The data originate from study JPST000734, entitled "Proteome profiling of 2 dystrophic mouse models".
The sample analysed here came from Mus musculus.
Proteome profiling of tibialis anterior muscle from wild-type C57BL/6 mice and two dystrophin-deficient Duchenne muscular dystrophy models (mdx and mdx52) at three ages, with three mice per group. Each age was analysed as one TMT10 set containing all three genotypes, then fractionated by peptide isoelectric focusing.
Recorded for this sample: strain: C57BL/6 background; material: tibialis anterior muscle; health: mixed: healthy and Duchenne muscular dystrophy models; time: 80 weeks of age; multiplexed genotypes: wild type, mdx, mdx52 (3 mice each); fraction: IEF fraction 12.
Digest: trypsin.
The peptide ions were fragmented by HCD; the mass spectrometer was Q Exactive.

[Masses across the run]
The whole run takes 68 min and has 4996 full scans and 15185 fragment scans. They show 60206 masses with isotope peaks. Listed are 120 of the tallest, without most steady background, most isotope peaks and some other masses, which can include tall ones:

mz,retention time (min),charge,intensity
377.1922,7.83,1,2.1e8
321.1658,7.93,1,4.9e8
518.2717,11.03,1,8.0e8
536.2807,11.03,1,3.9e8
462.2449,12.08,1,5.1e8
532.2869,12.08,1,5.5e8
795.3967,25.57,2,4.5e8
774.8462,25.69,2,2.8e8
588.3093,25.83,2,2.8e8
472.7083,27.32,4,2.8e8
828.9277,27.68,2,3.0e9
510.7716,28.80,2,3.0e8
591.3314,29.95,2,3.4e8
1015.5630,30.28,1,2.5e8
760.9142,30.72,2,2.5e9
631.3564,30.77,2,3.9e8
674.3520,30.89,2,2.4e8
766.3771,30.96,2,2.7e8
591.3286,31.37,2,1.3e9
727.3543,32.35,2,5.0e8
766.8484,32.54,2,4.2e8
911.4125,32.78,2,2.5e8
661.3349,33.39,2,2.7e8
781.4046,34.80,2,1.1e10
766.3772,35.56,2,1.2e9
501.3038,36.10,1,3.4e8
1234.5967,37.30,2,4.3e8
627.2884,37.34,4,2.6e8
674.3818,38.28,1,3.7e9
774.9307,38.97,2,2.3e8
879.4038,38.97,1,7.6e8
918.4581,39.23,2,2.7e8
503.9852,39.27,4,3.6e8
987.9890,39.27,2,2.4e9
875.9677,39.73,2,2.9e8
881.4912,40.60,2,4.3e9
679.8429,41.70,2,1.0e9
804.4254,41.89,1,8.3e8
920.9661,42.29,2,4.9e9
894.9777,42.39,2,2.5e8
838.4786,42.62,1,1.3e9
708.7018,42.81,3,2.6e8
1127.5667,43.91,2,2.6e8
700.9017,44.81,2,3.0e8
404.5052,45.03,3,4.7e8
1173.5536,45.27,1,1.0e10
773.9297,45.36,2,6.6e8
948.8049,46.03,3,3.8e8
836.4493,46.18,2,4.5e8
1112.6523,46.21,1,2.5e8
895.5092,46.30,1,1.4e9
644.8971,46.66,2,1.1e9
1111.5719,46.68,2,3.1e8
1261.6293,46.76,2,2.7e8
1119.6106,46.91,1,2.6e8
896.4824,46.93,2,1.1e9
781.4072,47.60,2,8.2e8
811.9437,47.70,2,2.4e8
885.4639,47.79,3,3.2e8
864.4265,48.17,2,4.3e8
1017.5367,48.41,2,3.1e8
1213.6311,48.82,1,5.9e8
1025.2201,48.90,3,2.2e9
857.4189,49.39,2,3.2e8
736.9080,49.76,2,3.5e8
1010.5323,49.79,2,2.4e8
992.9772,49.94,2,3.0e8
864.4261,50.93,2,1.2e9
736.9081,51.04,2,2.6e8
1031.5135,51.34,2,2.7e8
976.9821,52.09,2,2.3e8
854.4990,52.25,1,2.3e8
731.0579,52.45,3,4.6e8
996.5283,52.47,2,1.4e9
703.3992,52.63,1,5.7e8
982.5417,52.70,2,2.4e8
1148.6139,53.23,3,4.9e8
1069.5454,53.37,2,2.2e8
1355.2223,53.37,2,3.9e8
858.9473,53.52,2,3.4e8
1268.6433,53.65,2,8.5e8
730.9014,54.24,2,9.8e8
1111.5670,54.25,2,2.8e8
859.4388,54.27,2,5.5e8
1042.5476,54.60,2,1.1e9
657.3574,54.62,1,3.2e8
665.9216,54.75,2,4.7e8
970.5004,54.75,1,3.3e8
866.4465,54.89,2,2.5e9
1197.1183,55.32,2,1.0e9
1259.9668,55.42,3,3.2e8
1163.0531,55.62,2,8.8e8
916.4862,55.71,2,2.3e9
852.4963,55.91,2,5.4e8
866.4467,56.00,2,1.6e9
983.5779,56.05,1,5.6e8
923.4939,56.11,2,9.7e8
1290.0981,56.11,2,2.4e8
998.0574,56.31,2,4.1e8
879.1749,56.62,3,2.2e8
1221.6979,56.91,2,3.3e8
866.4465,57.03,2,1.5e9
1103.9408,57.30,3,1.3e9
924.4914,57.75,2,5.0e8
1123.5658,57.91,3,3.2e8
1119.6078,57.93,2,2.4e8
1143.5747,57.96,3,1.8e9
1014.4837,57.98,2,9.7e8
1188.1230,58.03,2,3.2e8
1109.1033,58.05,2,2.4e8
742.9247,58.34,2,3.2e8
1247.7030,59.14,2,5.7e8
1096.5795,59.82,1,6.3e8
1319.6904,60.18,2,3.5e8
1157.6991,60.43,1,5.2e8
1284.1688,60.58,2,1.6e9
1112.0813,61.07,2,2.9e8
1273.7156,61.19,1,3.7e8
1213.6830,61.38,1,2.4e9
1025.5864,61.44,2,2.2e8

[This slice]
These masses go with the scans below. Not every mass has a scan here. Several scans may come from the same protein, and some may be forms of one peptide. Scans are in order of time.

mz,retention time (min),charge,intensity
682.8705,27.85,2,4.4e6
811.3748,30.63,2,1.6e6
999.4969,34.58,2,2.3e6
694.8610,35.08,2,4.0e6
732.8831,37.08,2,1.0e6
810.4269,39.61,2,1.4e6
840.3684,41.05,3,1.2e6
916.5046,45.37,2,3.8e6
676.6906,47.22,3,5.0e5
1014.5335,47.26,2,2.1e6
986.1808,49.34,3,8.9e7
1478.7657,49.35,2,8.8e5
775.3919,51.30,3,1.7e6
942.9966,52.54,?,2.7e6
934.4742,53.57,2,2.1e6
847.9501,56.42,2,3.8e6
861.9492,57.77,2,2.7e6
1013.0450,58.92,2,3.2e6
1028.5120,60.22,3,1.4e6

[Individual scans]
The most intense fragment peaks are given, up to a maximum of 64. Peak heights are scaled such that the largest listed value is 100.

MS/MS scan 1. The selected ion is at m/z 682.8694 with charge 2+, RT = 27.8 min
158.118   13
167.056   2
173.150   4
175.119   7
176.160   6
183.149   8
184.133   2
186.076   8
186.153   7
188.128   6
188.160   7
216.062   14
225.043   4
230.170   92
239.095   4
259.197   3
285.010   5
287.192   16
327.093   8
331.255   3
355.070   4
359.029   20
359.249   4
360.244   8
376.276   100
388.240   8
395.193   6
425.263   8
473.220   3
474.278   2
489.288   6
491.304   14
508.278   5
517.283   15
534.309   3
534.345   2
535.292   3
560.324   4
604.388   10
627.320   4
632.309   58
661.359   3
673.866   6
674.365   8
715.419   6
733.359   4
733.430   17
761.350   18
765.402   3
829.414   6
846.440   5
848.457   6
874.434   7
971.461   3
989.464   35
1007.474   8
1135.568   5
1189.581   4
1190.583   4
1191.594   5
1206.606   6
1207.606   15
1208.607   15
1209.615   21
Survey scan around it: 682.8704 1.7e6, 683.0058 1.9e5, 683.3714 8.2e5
Explained peaks: 230.170: intact tag; 259.197: a1; 287.192: b1; 359.249: y1-NH3; 360.244: a2; 376.276: y1; 388.240: b2; 474.278: y2-NH3; 489.288: a3; 491.304: y2; 517.283: b3; 604.388: y3; 632.309: b4; 673.866: precursor-H2O++; 674.365: precursor-H2O++ 13C; 715.419: y4-H2O; 733.359: a5; 733.430: y4; 761.350: b5; 846.440: a6; 848.457: y5; 874.434: b6; 971.461: b7-H2O; 989.464: b7
Candidate sequences: {"[+229.1629]-GTEDELDK[+229.1629]": 0.99}
From: Tropomyosin alpha-1 chain (Tpm1, P58771) (or a close relative)

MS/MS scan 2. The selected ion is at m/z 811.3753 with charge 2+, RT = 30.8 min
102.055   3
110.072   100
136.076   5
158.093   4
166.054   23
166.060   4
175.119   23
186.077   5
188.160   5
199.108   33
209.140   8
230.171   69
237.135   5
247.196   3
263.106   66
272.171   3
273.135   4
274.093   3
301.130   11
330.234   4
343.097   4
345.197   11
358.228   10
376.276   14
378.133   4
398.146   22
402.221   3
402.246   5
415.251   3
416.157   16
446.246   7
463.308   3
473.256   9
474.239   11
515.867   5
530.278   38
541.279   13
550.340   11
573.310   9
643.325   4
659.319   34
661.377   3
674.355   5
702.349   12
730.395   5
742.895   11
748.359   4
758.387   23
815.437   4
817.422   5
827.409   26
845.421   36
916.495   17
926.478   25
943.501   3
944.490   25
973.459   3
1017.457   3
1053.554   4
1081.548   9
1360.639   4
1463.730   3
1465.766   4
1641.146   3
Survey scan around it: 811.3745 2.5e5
Explained peaks: 102.055: imm E; 110.072: imm H; 136.076: imm Y; 166.054: y1; 199.108: y2-CH4SO; 209.140: internal VH-CO; 230.171: intact tag; 237.135: internal VH; 263.106: y2; 273.135: internal HY-CO; 301.130: internal HY; 330.234: a1; 358.228: b1; 378.133: y3; 415.251: b2; 416.157: internal HYD; 530.278: b3; 541.279: b8++; 659.319: b4; 730.395: a5; 758.387: b5; 817.422: a6; 827.409: b6-H2O; 845.421: b6; 916.495: a7; 926.478: b7-H2O; 944.490: b7; 1053.554: a8; 1081.548: b8
Candidate sequences: {"[+229.1629]-QGDEVSVHYDPM[+15.9949]": 0.70, "[+229.1629]-QGDEVSVHYDP[+15.9949]M": 0.30}
The fragments leave the site open.
From: Methylcrotonoyl-CoA carboxylase subunit alpha, mitochondrial (Mccc1, Q99MR8)

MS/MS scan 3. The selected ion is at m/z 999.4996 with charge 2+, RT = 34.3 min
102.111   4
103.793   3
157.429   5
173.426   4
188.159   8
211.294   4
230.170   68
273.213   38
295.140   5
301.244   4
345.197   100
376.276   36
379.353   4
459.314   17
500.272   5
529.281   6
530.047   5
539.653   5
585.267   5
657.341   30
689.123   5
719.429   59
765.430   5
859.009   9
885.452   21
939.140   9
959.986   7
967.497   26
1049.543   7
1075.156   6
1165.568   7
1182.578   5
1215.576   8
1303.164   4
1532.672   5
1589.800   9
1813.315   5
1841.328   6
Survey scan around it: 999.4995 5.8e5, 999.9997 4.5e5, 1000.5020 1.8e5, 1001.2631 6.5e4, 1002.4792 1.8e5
Explained peaks: 230.170: intact tag; 345.197: b1; 376.276: y1; 459.314: y2-CH4SO; 529.281: b3; 657.341: b4; 719.429: y4-CH4SO; 885.452: b6; 967.497: precursor-CH4SO++; 1049.543: y7-CH4SO; 1215.576: b9; 1589.800: y12-CH4SO
Candidate sequences: {"[+229.1629]-DPSQIDSNEPYM[+15.9949]K[+229.1629]": 0.99}
From: Eukaryotic translation initiation factor 3 subunit I (Eif3i, Q9QZD9)

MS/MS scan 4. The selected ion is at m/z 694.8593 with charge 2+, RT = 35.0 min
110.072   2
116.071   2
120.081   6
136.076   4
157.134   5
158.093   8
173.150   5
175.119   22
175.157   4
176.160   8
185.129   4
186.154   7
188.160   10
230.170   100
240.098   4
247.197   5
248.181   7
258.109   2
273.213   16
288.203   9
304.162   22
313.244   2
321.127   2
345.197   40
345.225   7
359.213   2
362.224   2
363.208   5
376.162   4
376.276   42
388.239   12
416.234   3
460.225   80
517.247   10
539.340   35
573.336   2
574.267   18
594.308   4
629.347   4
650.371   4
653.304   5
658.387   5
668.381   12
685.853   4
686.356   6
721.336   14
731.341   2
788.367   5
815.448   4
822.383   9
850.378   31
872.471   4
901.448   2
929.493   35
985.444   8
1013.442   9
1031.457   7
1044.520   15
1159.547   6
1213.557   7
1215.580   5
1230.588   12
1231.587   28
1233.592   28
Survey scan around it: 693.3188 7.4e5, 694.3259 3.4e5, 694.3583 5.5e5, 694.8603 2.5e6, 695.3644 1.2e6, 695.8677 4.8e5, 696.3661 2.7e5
Explained peaks: 120.081: imm F; 136.076: imm Y; 230.170: intact tag; 345.197: b1; 376.276: y1; 460.225: b2; 517.247: b3; 539.340: y2; 574.267: b4; 650.371: y3-H2O; 668.381: y3; 685.853: precursor-H2O++; 686.356: precursor-H2O++ 13C; 721.336: b5; 815.448: y4; 822.383: a6; 850.378: b6; 872.471: y5; 929.493: y6; 985.444: a7; 1013.442: b7; 1044.520: y7
Candidate sequences: {"[+229.1629]-DDGGFEYK[+229.1629]": 0.99}
From: Coatomer subunit gamma-2 (Copg2, Q9QXK3)

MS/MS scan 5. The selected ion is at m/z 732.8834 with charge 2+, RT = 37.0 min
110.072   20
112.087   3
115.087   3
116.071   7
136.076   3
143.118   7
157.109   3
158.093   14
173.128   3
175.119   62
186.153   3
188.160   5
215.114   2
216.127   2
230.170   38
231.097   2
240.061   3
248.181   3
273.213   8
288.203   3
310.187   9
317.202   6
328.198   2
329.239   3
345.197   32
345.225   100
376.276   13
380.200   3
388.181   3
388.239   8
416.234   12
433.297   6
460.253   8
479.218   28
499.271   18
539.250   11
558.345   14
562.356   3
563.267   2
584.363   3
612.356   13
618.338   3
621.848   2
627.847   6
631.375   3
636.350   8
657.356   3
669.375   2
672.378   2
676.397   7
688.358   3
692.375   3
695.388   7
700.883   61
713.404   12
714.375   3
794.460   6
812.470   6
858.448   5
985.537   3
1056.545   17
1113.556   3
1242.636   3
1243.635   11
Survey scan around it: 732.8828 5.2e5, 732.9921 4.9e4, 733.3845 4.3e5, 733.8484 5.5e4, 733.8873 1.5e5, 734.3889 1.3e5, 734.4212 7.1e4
Explained peaks: 112.087: imm R-NH3; 157.109: y1-H2O; 158.093: y1-NH3; 175.119: y1; 230.170: intact tag; 288.203: y2; 317.202: a1; 328.198: y3-NH3; 345.197: b1; 345.225: y3; 388.239: a2; 416.234: b2; 460.253: y4; 499.271: b3-CH4SO; 563.267: b3; 612.356: b4-CH4SO; 688.358: y6; 700.883: precursor-CH4SO++; 713.404: b5-CH4SO; 812.470: b6-CH4SO; 985.537: y9-CH4SO; 1056.545: b8-CH4SO; 1113.556: b9-CH4SO
Candidate sequences: {"[+229.1629]-DAM[+15.9949]ITVEDGIR": 0.99}
From: Epidermal growth factor receptor kinase substrate 8 (Eps8, Q08509)

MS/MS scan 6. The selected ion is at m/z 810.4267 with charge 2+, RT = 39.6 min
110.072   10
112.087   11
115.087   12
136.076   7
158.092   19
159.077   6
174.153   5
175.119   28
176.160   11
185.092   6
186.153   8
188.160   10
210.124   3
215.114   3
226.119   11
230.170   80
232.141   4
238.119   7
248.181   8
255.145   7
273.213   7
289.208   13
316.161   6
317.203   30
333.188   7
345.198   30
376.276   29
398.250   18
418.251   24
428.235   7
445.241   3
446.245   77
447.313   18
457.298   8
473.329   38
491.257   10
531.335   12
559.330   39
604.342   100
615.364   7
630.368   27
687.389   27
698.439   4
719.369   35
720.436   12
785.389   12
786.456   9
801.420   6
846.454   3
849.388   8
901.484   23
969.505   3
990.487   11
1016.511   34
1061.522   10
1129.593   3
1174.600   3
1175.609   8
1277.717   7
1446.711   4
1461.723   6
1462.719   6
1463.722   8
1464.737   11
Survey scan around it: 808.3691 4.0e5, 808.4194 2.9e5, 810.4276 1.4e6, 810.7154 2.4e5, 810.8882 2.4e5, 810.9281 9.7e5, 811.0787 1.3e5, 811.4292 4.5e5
Explained peaks: 112.087: imm R-NH3; 158.092: y1-NH3; 159.077: internal GT; 175.119: y1; 215.114: y2-NH3; 230.170: intact tag; 232.141: y2; 289.208: a1; 316.161: y3-NH3; 317.203: b1; 333.188: y3; 418.251: a2; 428.235: b2-H2O; 446.245: b2; 491.257: y5; 531.335: a3; 559.330: b3; 604.342: y6; 630.368: b4; 687.389: b5; 719.369: y7; 786.456: b6; 801.420: precursor-H2O++; 901.484: b7; 990.487: y10; 1016.511: b8; 1061.522: y11; 1129.593: b9; 1174.600: y12
Candidate sequences: {"[+229.1629]-SEIAGVDDLGTTGR": 0.99}
From: NADH-ubiquinone oxidoreductase 75 kDa subunit, mitochondrial (Ndufs1, Q91VD9)

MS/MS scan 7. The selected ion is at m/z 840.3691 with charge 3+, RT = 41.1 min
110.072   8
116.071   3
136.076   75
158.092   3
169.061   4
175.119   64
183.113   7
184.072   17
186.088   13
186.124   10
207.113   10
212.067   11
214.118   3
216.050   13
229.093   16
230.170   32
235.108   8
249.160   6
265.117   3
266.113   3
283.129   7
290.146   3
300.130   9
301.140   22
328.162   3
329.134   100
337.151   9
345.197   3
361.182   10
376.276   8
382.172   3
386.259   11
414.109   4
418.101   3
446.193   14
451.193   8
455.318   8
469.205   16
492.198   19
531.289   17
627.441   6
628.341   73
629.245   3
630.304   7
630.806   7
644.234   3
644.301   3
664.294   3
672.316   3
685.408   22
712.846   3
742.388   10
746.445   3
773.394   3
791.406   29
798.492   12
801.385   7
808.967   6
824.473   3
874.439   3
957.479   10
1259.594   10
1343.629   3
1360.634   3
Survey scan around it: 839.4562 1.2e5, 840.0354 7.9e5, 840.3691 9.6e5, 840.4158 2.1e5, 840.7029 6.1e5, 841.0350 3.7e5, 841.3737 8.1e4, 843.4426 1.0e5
Explained peaks: none
Candidate sequences: no confident match

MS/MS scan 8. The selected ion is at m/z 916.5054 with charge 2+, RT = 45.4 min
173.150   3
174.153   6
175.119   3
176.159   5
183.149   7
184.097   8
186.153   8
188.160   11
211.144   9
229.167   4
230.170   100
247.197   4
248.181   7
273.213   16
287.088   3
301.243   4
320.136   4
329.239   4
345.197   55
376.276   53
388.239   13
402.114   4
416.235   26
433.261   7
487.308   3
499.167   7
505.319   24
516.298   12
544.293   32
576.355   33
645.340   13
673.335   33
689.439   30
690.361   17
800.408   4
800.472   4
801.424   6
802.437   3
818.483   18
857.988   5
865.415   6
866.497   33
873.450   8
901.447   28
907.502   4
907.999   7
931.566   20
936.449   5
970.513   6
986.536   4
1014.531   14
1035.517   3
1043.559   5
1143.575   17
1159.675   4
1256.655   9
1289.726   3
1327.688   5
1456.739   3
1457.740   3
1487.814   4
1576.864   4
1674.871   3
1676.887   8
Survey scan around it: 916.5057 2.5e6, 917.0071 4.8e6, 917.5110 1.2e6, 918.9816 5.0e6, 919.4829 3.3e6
Explained peaks: 230.170: intact tag; 345.197: b1; 376.276: y1; 388.239: a2; 416.235: b2; 487.308: y2-H2O; 505.319: y2; 516.298: a3; 544.293: b3; 576.355: y3; 645.340: a4; 673.335: b4; 689.439: y4; 800.472: y5-H2O; 818.483: y5; 873.450: a5; 901.447: b5; 907.502: precursor-H2O++; 907.999: precursor-NH3++; 931.566: y6; 986.536: a6; 1014.531: b6; 1143.575: b7; 1159.675: y7; 1256.655: b8; 1327.688: b9; 1456.739: b10; 1457.740: b10 13C; 1487.814: y10
Candidate sequences: {"[+229.1629]-DAQEK[+100.0160]LELAEK[+229.1629]": 0.90}
From: Tropomyosin alpha-1 chain (Tpm1, P58771) (or a close relative)

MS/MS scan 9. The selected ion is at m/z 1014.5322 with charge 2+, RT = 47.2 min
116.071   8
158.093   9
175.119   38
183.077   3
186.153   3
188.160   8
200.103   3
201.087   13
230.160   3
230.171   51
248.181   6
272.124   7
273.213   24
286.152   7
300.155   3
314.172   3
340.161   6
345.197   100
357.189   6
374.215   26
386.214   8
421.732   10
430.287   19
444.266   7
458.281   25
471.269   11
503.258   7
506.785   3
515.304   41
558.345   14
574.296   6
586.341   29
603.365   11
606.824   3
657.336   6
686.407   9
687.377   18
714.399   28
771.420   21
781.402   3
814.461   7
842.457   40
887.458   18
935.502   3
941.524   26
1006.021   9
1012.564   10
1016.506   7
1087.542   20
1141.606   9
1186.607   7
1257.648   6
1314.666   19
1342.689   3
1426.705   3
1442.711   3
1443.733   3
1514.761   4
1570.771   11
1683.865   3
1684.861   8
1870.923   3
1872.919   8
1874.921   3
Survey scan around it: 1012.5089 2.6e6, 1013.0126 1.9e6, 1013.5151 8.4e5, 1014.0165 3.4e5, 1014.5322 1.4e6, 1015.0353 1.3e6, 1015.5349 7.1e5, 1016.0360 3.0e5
Explained peaks: 158.093: y1-NH3; 175.119: y1; 183.077: internal AE-H2O; 200.103: internal AQ; 201.087: internal AE; 230.171: intact tag; 272.124: internal AEA; 286.152: y2-NH3; 300.155: internal VAE; 314.172: internal AEL; 345.197: b1; 357.189: y3-NH3; 374.215: y3; 430.287: a2; 458.281: b2; 503.258: y4; 515.304: b3; 558.345: a4; 574.296: y5; 586.341: b4; 686.407: a5; 687.377: y6; 714.399: b5; 771.420: b6; 814.461: a7; 842.457: b7; 887.458: y8; 941.524: b8; 1006.021: precursor-NH3++; 1012.564: b9; 1016.506: y9; 1087.542: y10; 1141.606: b10; 1186.607: y11; 1257.648: y12; 1314.666: y13; 1442.711: y14; 1570.771: y16; 1683.865: y17
Candidate sequences: {"[+229.1629]-DLGAQGAVAEAELAEAQR": 0.99}
From: Laminin subunit alpha-5 (Lama5, Q61001)

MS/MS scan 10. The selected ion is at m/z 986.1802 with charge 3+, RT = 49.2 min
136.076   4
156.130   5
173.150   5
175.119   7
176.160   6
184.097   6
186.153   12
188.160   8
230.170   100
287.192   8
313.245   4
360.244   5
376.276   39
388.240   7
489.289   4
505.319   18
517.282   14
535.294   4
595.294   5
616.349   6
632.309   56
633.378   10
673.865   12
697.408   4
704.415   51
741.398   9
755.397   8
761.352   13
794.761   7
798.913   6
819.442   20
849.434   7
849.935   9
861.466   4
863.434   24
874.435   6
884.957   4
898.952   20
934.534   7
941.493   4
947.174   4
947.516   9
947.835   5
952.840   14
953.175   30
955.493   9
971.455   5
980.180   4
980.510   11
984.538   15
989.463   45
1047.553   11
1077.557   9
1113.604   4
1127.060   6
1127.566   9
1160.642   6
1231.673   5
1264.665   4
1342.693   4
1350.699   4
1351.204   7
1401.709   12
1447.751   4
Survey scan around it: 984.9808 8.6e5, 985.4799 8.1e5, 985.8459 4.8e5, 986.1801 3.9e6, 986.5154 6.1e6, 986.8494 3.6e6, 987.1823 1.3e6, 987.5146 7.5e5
Compared with scan 1, this peptide measures about 1591.79 Da heavier. The peaks in common include scan 1's b1, b2, b3, b4, b5, b6, b7 and y1.
Explained peaks: 136.076: imm Y; 230.170: intact tag; 287.192: b1; 360.244: a2; 376.276: y1; 388.240: b2; 489.289: a3; 505.319: y2; 517.282: b3; 632.309: b4; 633.378: y3; 673.865: b8++; 704.415: y4; 755.397: b9++; 761.352: b5; 798.913: b10++; 819.442: y5; 863.434: b11++; 874.435: b6; 898.952: b12++; 955.493: b13++; 971.455: b7-H2O; 980.180: precursor-H2O+++; 980.510: precursor-NH3+++; 984.538: y12++; 989.463: b7; 1047.553: y6; 1127.060: b15++; 1127.566: b15++ 13C; 1160.642: y7; 1231.673: y8; 1447.751: y10
Candidate sequences: {"[+229.1629]-GTEDELDK[+229.1629]YSEALK[+100.0160]DAQEK[+229.1629]": 0.90}
From: Tropomyosin alpha-1 chain (Tpm1, P58771) (or a close relative)

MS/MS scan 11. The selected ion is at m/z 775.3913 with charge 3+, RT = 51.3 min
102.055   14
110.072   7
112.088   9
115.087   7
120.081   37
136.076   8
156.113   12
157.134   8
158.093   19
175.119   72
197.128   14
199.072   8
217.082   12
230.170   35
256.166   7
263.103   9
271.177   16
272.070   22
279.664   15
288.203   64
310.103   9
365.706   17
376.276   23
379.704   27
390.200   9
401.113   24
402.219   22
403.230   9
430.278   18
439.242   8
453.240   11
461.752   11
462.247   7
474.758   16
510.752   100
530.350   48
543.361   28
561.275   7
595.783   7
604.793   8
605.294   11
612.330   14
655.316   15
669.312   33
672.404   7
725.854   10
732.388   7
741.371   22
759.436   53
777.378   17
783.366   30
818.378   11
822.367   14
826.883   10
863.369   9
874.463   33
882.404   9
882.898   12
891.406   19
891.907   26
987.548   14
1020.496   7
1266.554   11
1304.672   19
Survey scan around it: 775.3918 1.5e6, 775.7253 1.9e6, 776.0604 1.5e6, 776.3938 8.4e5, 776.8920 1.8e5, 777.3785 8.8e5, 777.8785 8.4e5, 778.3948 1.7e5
Explained peaks: 102.055: imm E; 112.088: imm R-NH3; 120.081: imm F; 158.093: y1-NH3; 175.119: y1; 199.072: internal DT-H2O; 217.082: internal DT; 230.170: intact tag; 256.166: internal IAA; 263.103: internal FD; 271.177: y2-NH3; 279.664: b3++; 288.203: y2; 379.704: b5++; 402.219: b2; 430.278: y4; 453.240: b6++; 510.752: b7++; 543.361: y5; 561.275: b8++; 595.783: b9-H2O++; 604.793: b9++; 605.294: b9++ 13C; 612.330: b4-NH3; 669.312: b10++; 672.404: y6; 725.854: b11++; 741.371: b5-NH3; 759.436: y7; 783.366: b12++; 818.378: b13-NH3++; 826.883: b13++; 874.463: y8; 882.404: b14-H2O++; 882.898: b14-NH3++; 891.406: b14++; 891.907: b14++ 13C; 987.548: y9; 1020.496: b7; 1304.672: y12
Candidate sequences: {"[+229.1629]-GDRAEFDTSEIDSEIAALR": 0.99}
From: Mannose-binding protein C (Mbl2, P41317)

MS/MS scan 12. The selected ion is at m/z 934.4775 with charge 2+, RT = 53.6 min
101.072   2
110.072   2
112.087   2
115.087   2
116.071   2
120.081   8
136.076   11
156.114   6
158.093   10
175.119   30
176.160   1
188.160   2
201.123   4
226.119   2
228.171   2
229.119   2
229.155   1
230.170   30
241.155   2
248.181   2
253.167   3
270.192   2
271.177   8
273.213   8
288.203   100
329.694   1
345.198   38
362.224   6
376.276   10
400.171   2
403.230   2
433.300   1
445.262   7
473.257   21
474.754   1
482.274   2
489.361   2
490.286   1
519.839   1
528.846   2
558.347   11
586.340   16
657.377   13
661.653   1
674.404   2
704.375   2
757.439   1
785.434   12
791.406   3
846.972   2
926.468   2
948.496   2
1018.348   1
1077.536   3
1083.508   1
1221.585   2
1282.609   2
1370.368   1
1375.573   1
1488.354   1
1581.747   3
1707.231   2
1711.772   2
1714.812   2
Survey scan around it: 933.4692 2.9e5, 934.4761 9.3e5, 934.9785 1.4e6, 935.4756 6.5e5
Explained peaks: 101.072: imm Q; 112.087: imm R-NH3; 136.076: imm Y; 158.093: y1-NH3; 175.119: y1; 201.123: internal DL-CO; 229.119: internal DL; 230.170: intact tag; 270.192: y2-H2O; 271.177: y2-NH3; 288.203: y2; 345.198: b1; 403.230: y3; 445.262: a2; 473.257: b2; 558.347: a3; 586.340: b3; 657.377: b4; 704.375: y6; 757.439: a5; 785.434: b5; 791.406: y7; 948.496: b6; 1077.536: b7; 1083.508: y9; 1221.585: b9; 1282.609: y11
Candidate sequences: {"[+229.1629]-DQLAQYESGLMDLR": 0.99}
From: Laminin subunit alpha-5 (Lama5, Q61001)

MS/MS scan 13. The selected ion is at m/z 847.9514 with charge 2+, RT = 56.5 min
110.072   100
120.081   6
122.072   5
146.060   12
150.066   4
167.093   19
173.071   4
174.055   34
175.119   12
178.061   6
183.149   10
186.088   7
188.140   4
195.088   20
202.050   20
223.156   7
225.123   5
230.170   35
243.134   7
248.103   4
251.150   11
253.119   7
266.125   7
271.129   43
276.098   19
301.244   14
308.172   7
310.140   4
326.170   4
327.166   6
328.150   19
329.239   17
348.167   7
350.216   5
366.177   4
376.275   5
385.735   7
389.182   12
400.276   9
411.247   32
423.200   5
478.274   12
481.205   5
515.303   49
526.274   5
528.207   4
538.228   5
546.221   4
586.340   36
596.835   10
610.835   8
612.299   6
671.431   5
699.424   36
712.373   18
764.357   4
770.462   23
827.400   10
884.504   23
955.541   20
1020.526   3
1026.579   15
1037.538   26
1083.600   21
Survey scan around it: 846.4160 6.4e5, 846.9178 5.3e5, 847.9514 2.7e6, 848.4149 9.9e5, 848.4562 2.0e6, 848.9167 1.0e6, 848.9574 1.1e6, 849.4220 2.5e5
Explained peaks: 110.072: imm H; 167.093: internal GH-CO; 186.088: internal AN; 195.088: internal GH; 223.156: internal HL-CO; 230.170: intact tag; 251.150: internal HL; 266.125: internal AGH; 301.244: a1; 308.172: internal GHL; 329.239: b1; 366.177: internal HLD; 400.276: b2; 423.200: internal GHLD; 481.205: internal HLDD; 515.303: b3; 586.340: b4; 610.835: b11++; 612.299: y5; 671.431: a5; 699.424: b5; 770.462: b6; 884.504: b7; 955.541: b8; 1026.579: b9; 1083.600: b10
Candidate sequences: {"[+229.1629]-VADALANAAGHLDDL": 0.99}
From: a variant or close relative of Hemoglobin subunit alpha (Hba, P01942)

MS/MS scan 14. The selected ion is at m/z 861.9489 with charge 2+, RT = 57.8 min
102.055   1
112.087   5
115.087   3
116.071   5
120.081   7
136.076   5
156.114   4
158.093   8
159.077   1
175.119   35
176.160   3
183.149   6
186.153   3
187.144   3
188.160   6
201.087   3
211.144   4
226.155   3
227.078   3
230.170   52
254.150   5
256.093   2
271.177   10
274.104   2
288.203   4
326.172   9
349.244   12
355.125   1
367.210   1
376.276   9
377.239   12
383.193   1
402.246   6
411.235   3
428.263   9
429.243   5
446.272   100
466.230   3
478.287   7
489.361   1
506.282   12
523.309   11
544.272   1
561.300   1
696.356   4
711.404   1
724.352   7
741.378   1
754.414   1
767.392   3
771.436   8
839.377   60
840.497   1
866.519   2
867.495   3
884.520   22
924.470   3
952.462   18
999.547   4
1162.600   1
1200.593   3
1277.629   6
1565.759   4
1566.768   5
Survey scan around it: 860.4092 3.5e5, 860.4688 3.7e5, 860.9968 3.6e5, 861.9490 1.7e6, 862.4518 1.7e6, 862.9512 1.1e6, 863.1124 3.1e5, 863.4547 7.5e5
Explained peaks: 102.055: imm E; 112.087: imm R-NH3; 120.081: imm F; 158.093: y1-NH3; 159.077: internal GT; 175.119: y1; 183.149: internal LP-CO; 211.144: internal LP; 230.170: intact tag; 256.093: internal DGT-H2O; 271.177: y2-NH3; 274.104: internal DGT; 288.203: y2; 326.172: internal DLP; 349.244: a1; 377.239: b1; 383.193: internal PLDG; 428.263: y4-H2O; 429.243: y4-NH3; 446.272: y4; 478.287: a2; 506.282: b2; 544.272: y5-NH3; 561.300: y5; 696.356: a3; 724.352: b3; 754.414: y7-NH3; 771.436: y7; 839.377: b4; 866.519: y8-H2O; 867.495: y8-NH3; 884.520: y8; 924.470: a5; 952.462: b5; 999.547: y9; 1162.600: b7; 1200.593: y10-NH3; 1277.629: b8
Candidate sequences: {"[+229.1629]-FEW[+31.9898]DLPLDGTLR": 0.90}
From: Extended synaptotagmin-1 (Esyt1, Q3U7R1)

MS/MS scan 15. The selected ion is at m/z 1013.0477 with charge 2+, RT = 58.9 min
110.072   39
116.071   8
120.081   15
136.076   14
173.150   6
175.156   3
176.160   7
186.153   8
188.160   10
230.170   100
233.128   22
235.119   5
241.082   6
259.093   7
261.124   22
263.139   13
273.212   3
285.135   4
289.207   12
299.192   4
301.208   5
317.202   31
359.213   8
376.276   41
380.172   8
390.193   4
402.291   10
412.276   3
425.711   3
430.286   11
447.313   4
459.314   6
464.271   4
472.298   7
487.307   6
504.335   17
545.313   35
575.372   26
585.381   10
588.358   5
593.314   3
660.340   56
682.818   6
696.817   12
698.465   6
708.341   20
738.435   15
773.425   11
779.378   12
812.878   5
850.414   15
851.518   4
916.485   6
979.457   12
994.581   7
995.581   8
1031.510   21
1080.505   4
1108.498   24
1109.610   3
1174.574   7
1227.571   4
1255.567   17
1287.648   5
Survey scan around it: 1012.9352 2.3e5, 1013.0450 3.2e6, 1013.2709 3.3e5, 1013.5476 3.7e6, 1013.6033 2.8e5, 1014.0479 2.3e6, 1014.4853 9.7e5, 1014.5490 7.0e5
Explained peaks: 136.076: imm Y; 230.170: intact tag; 241.082: internal E[+14.0157]D-H2O; 259.093: internal E[+14.0157]D; 289.207: a1; 317.202: b1; 376.276: y1; 402.291: a2; 412.276: b2-H2O; 430.286: b2; 487.307: y2-NH3; 504.335: y2; 545.313: b3; 575.372: y3; 660.340: b4; 738.435: y4; 773.425: b5; 851.518: y5; 916.485: b6; 994.581: y6; 995.581: y6 13C; 1031.510: b7; 1109.610: y7; 1174.574: b8; 1287.648: b9
Candidate sequences: {"[+229.1629]-SIDDLE[+14.0157]DE[+14.0157]LYAQK[+229.1629]": 0.90}
From: Tropomyosin alpha-1 chain (Tpm1, P58771)

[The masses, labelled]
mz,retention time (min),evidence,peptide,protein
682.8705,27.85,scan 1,[+229.1629]-GTEDELDK[+229.1629],Tpm1 (or a close relative)
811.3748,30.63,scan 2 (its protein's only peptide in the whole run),[+229.1629]-QGDEVSVHYDPM[+15.9949] (site uncertain),Mccc1 (rests on one peptide)
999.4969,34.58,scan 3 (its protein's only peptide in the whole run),[+229.1629]-DPSQIDSNEPYM[+15.9949]K[+229.1629],Eif3i (rests on one peptide)
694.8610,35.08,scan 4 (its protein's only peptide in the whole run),[+229.1629]-DDGGFEYK[+229.1629],Copg2 (rests on one peptide)
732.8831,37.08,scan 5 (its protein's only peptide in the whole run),[+229.1629]-DAM[+15.9949]ITVEDGIR,Eps8 (rests on one peptide)
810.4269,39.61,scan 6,[+229.1629]-SEIAGVDDLGTTGR,Ndufs1
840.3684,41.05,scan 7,unlabelled,-
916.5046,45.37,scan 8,[+229.1629]-DAQEK[+100.0160]LELAEK[+229.1629],Tpm1 (or a close relative)
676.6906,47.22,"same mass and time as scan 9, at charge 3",[+229.1629]-DLGAQGAVAEAELAEAQR,Lama5
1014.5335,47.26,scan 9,[+229.1629]-DLGAQGAVAEAELAEAQR,Lama5
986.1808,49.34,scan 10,[+229.1629]-GTEDELDK[+229.1629]YSEALK[+100.0160]DAQEK[+229.1629],Tpm1 (or a close relative)
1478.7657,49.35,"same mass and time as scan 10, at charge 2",[+229.1629]-GTEDELDK[+229.1629]YSEALK[+100.0160]DAQEK[+229.1629],Tpm1 (or a close relative)
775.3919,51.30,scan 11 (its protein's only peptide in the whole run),[+229.1629]-GDRAEFDTSEIDSEIAALR,Mbl2 (rests on one peptide)
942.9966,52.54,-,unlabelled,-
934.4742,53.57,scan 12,[+229.1629]-DQLAQYESGLMDLR,Lama5
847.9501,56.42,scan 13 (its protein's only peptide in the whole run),[+229.1629]-VADALANAAGHLDDL,a variant or close relative of Hba (rests on one peptide)
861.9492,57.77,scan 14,[+229.1629]-FEW[+31.9898]DLPLDGTLR,Esyt1
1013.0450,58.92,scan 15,[+229.1629]-SIDDLE[+14.0157]DE[+14.0157]LYAQK[+229.1629],Tpm1
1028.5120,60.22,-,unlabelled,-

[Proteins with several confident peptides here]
- Scans 1, 8, 10 and 15: 4 peptides of Tropomyosin alpha-1 chain (Tpm1, P58771). These scans cover residues 52-76 and 252-264 of its 284 residues. 3 of the peptides could also come from a close relative.
- Scans 9 and 12: 2 peptides of Laminin subunit alpha-5 (Lama5, Q61001). These scans cover residues 2332-2349 and 2374-2387 of its 3718 residues.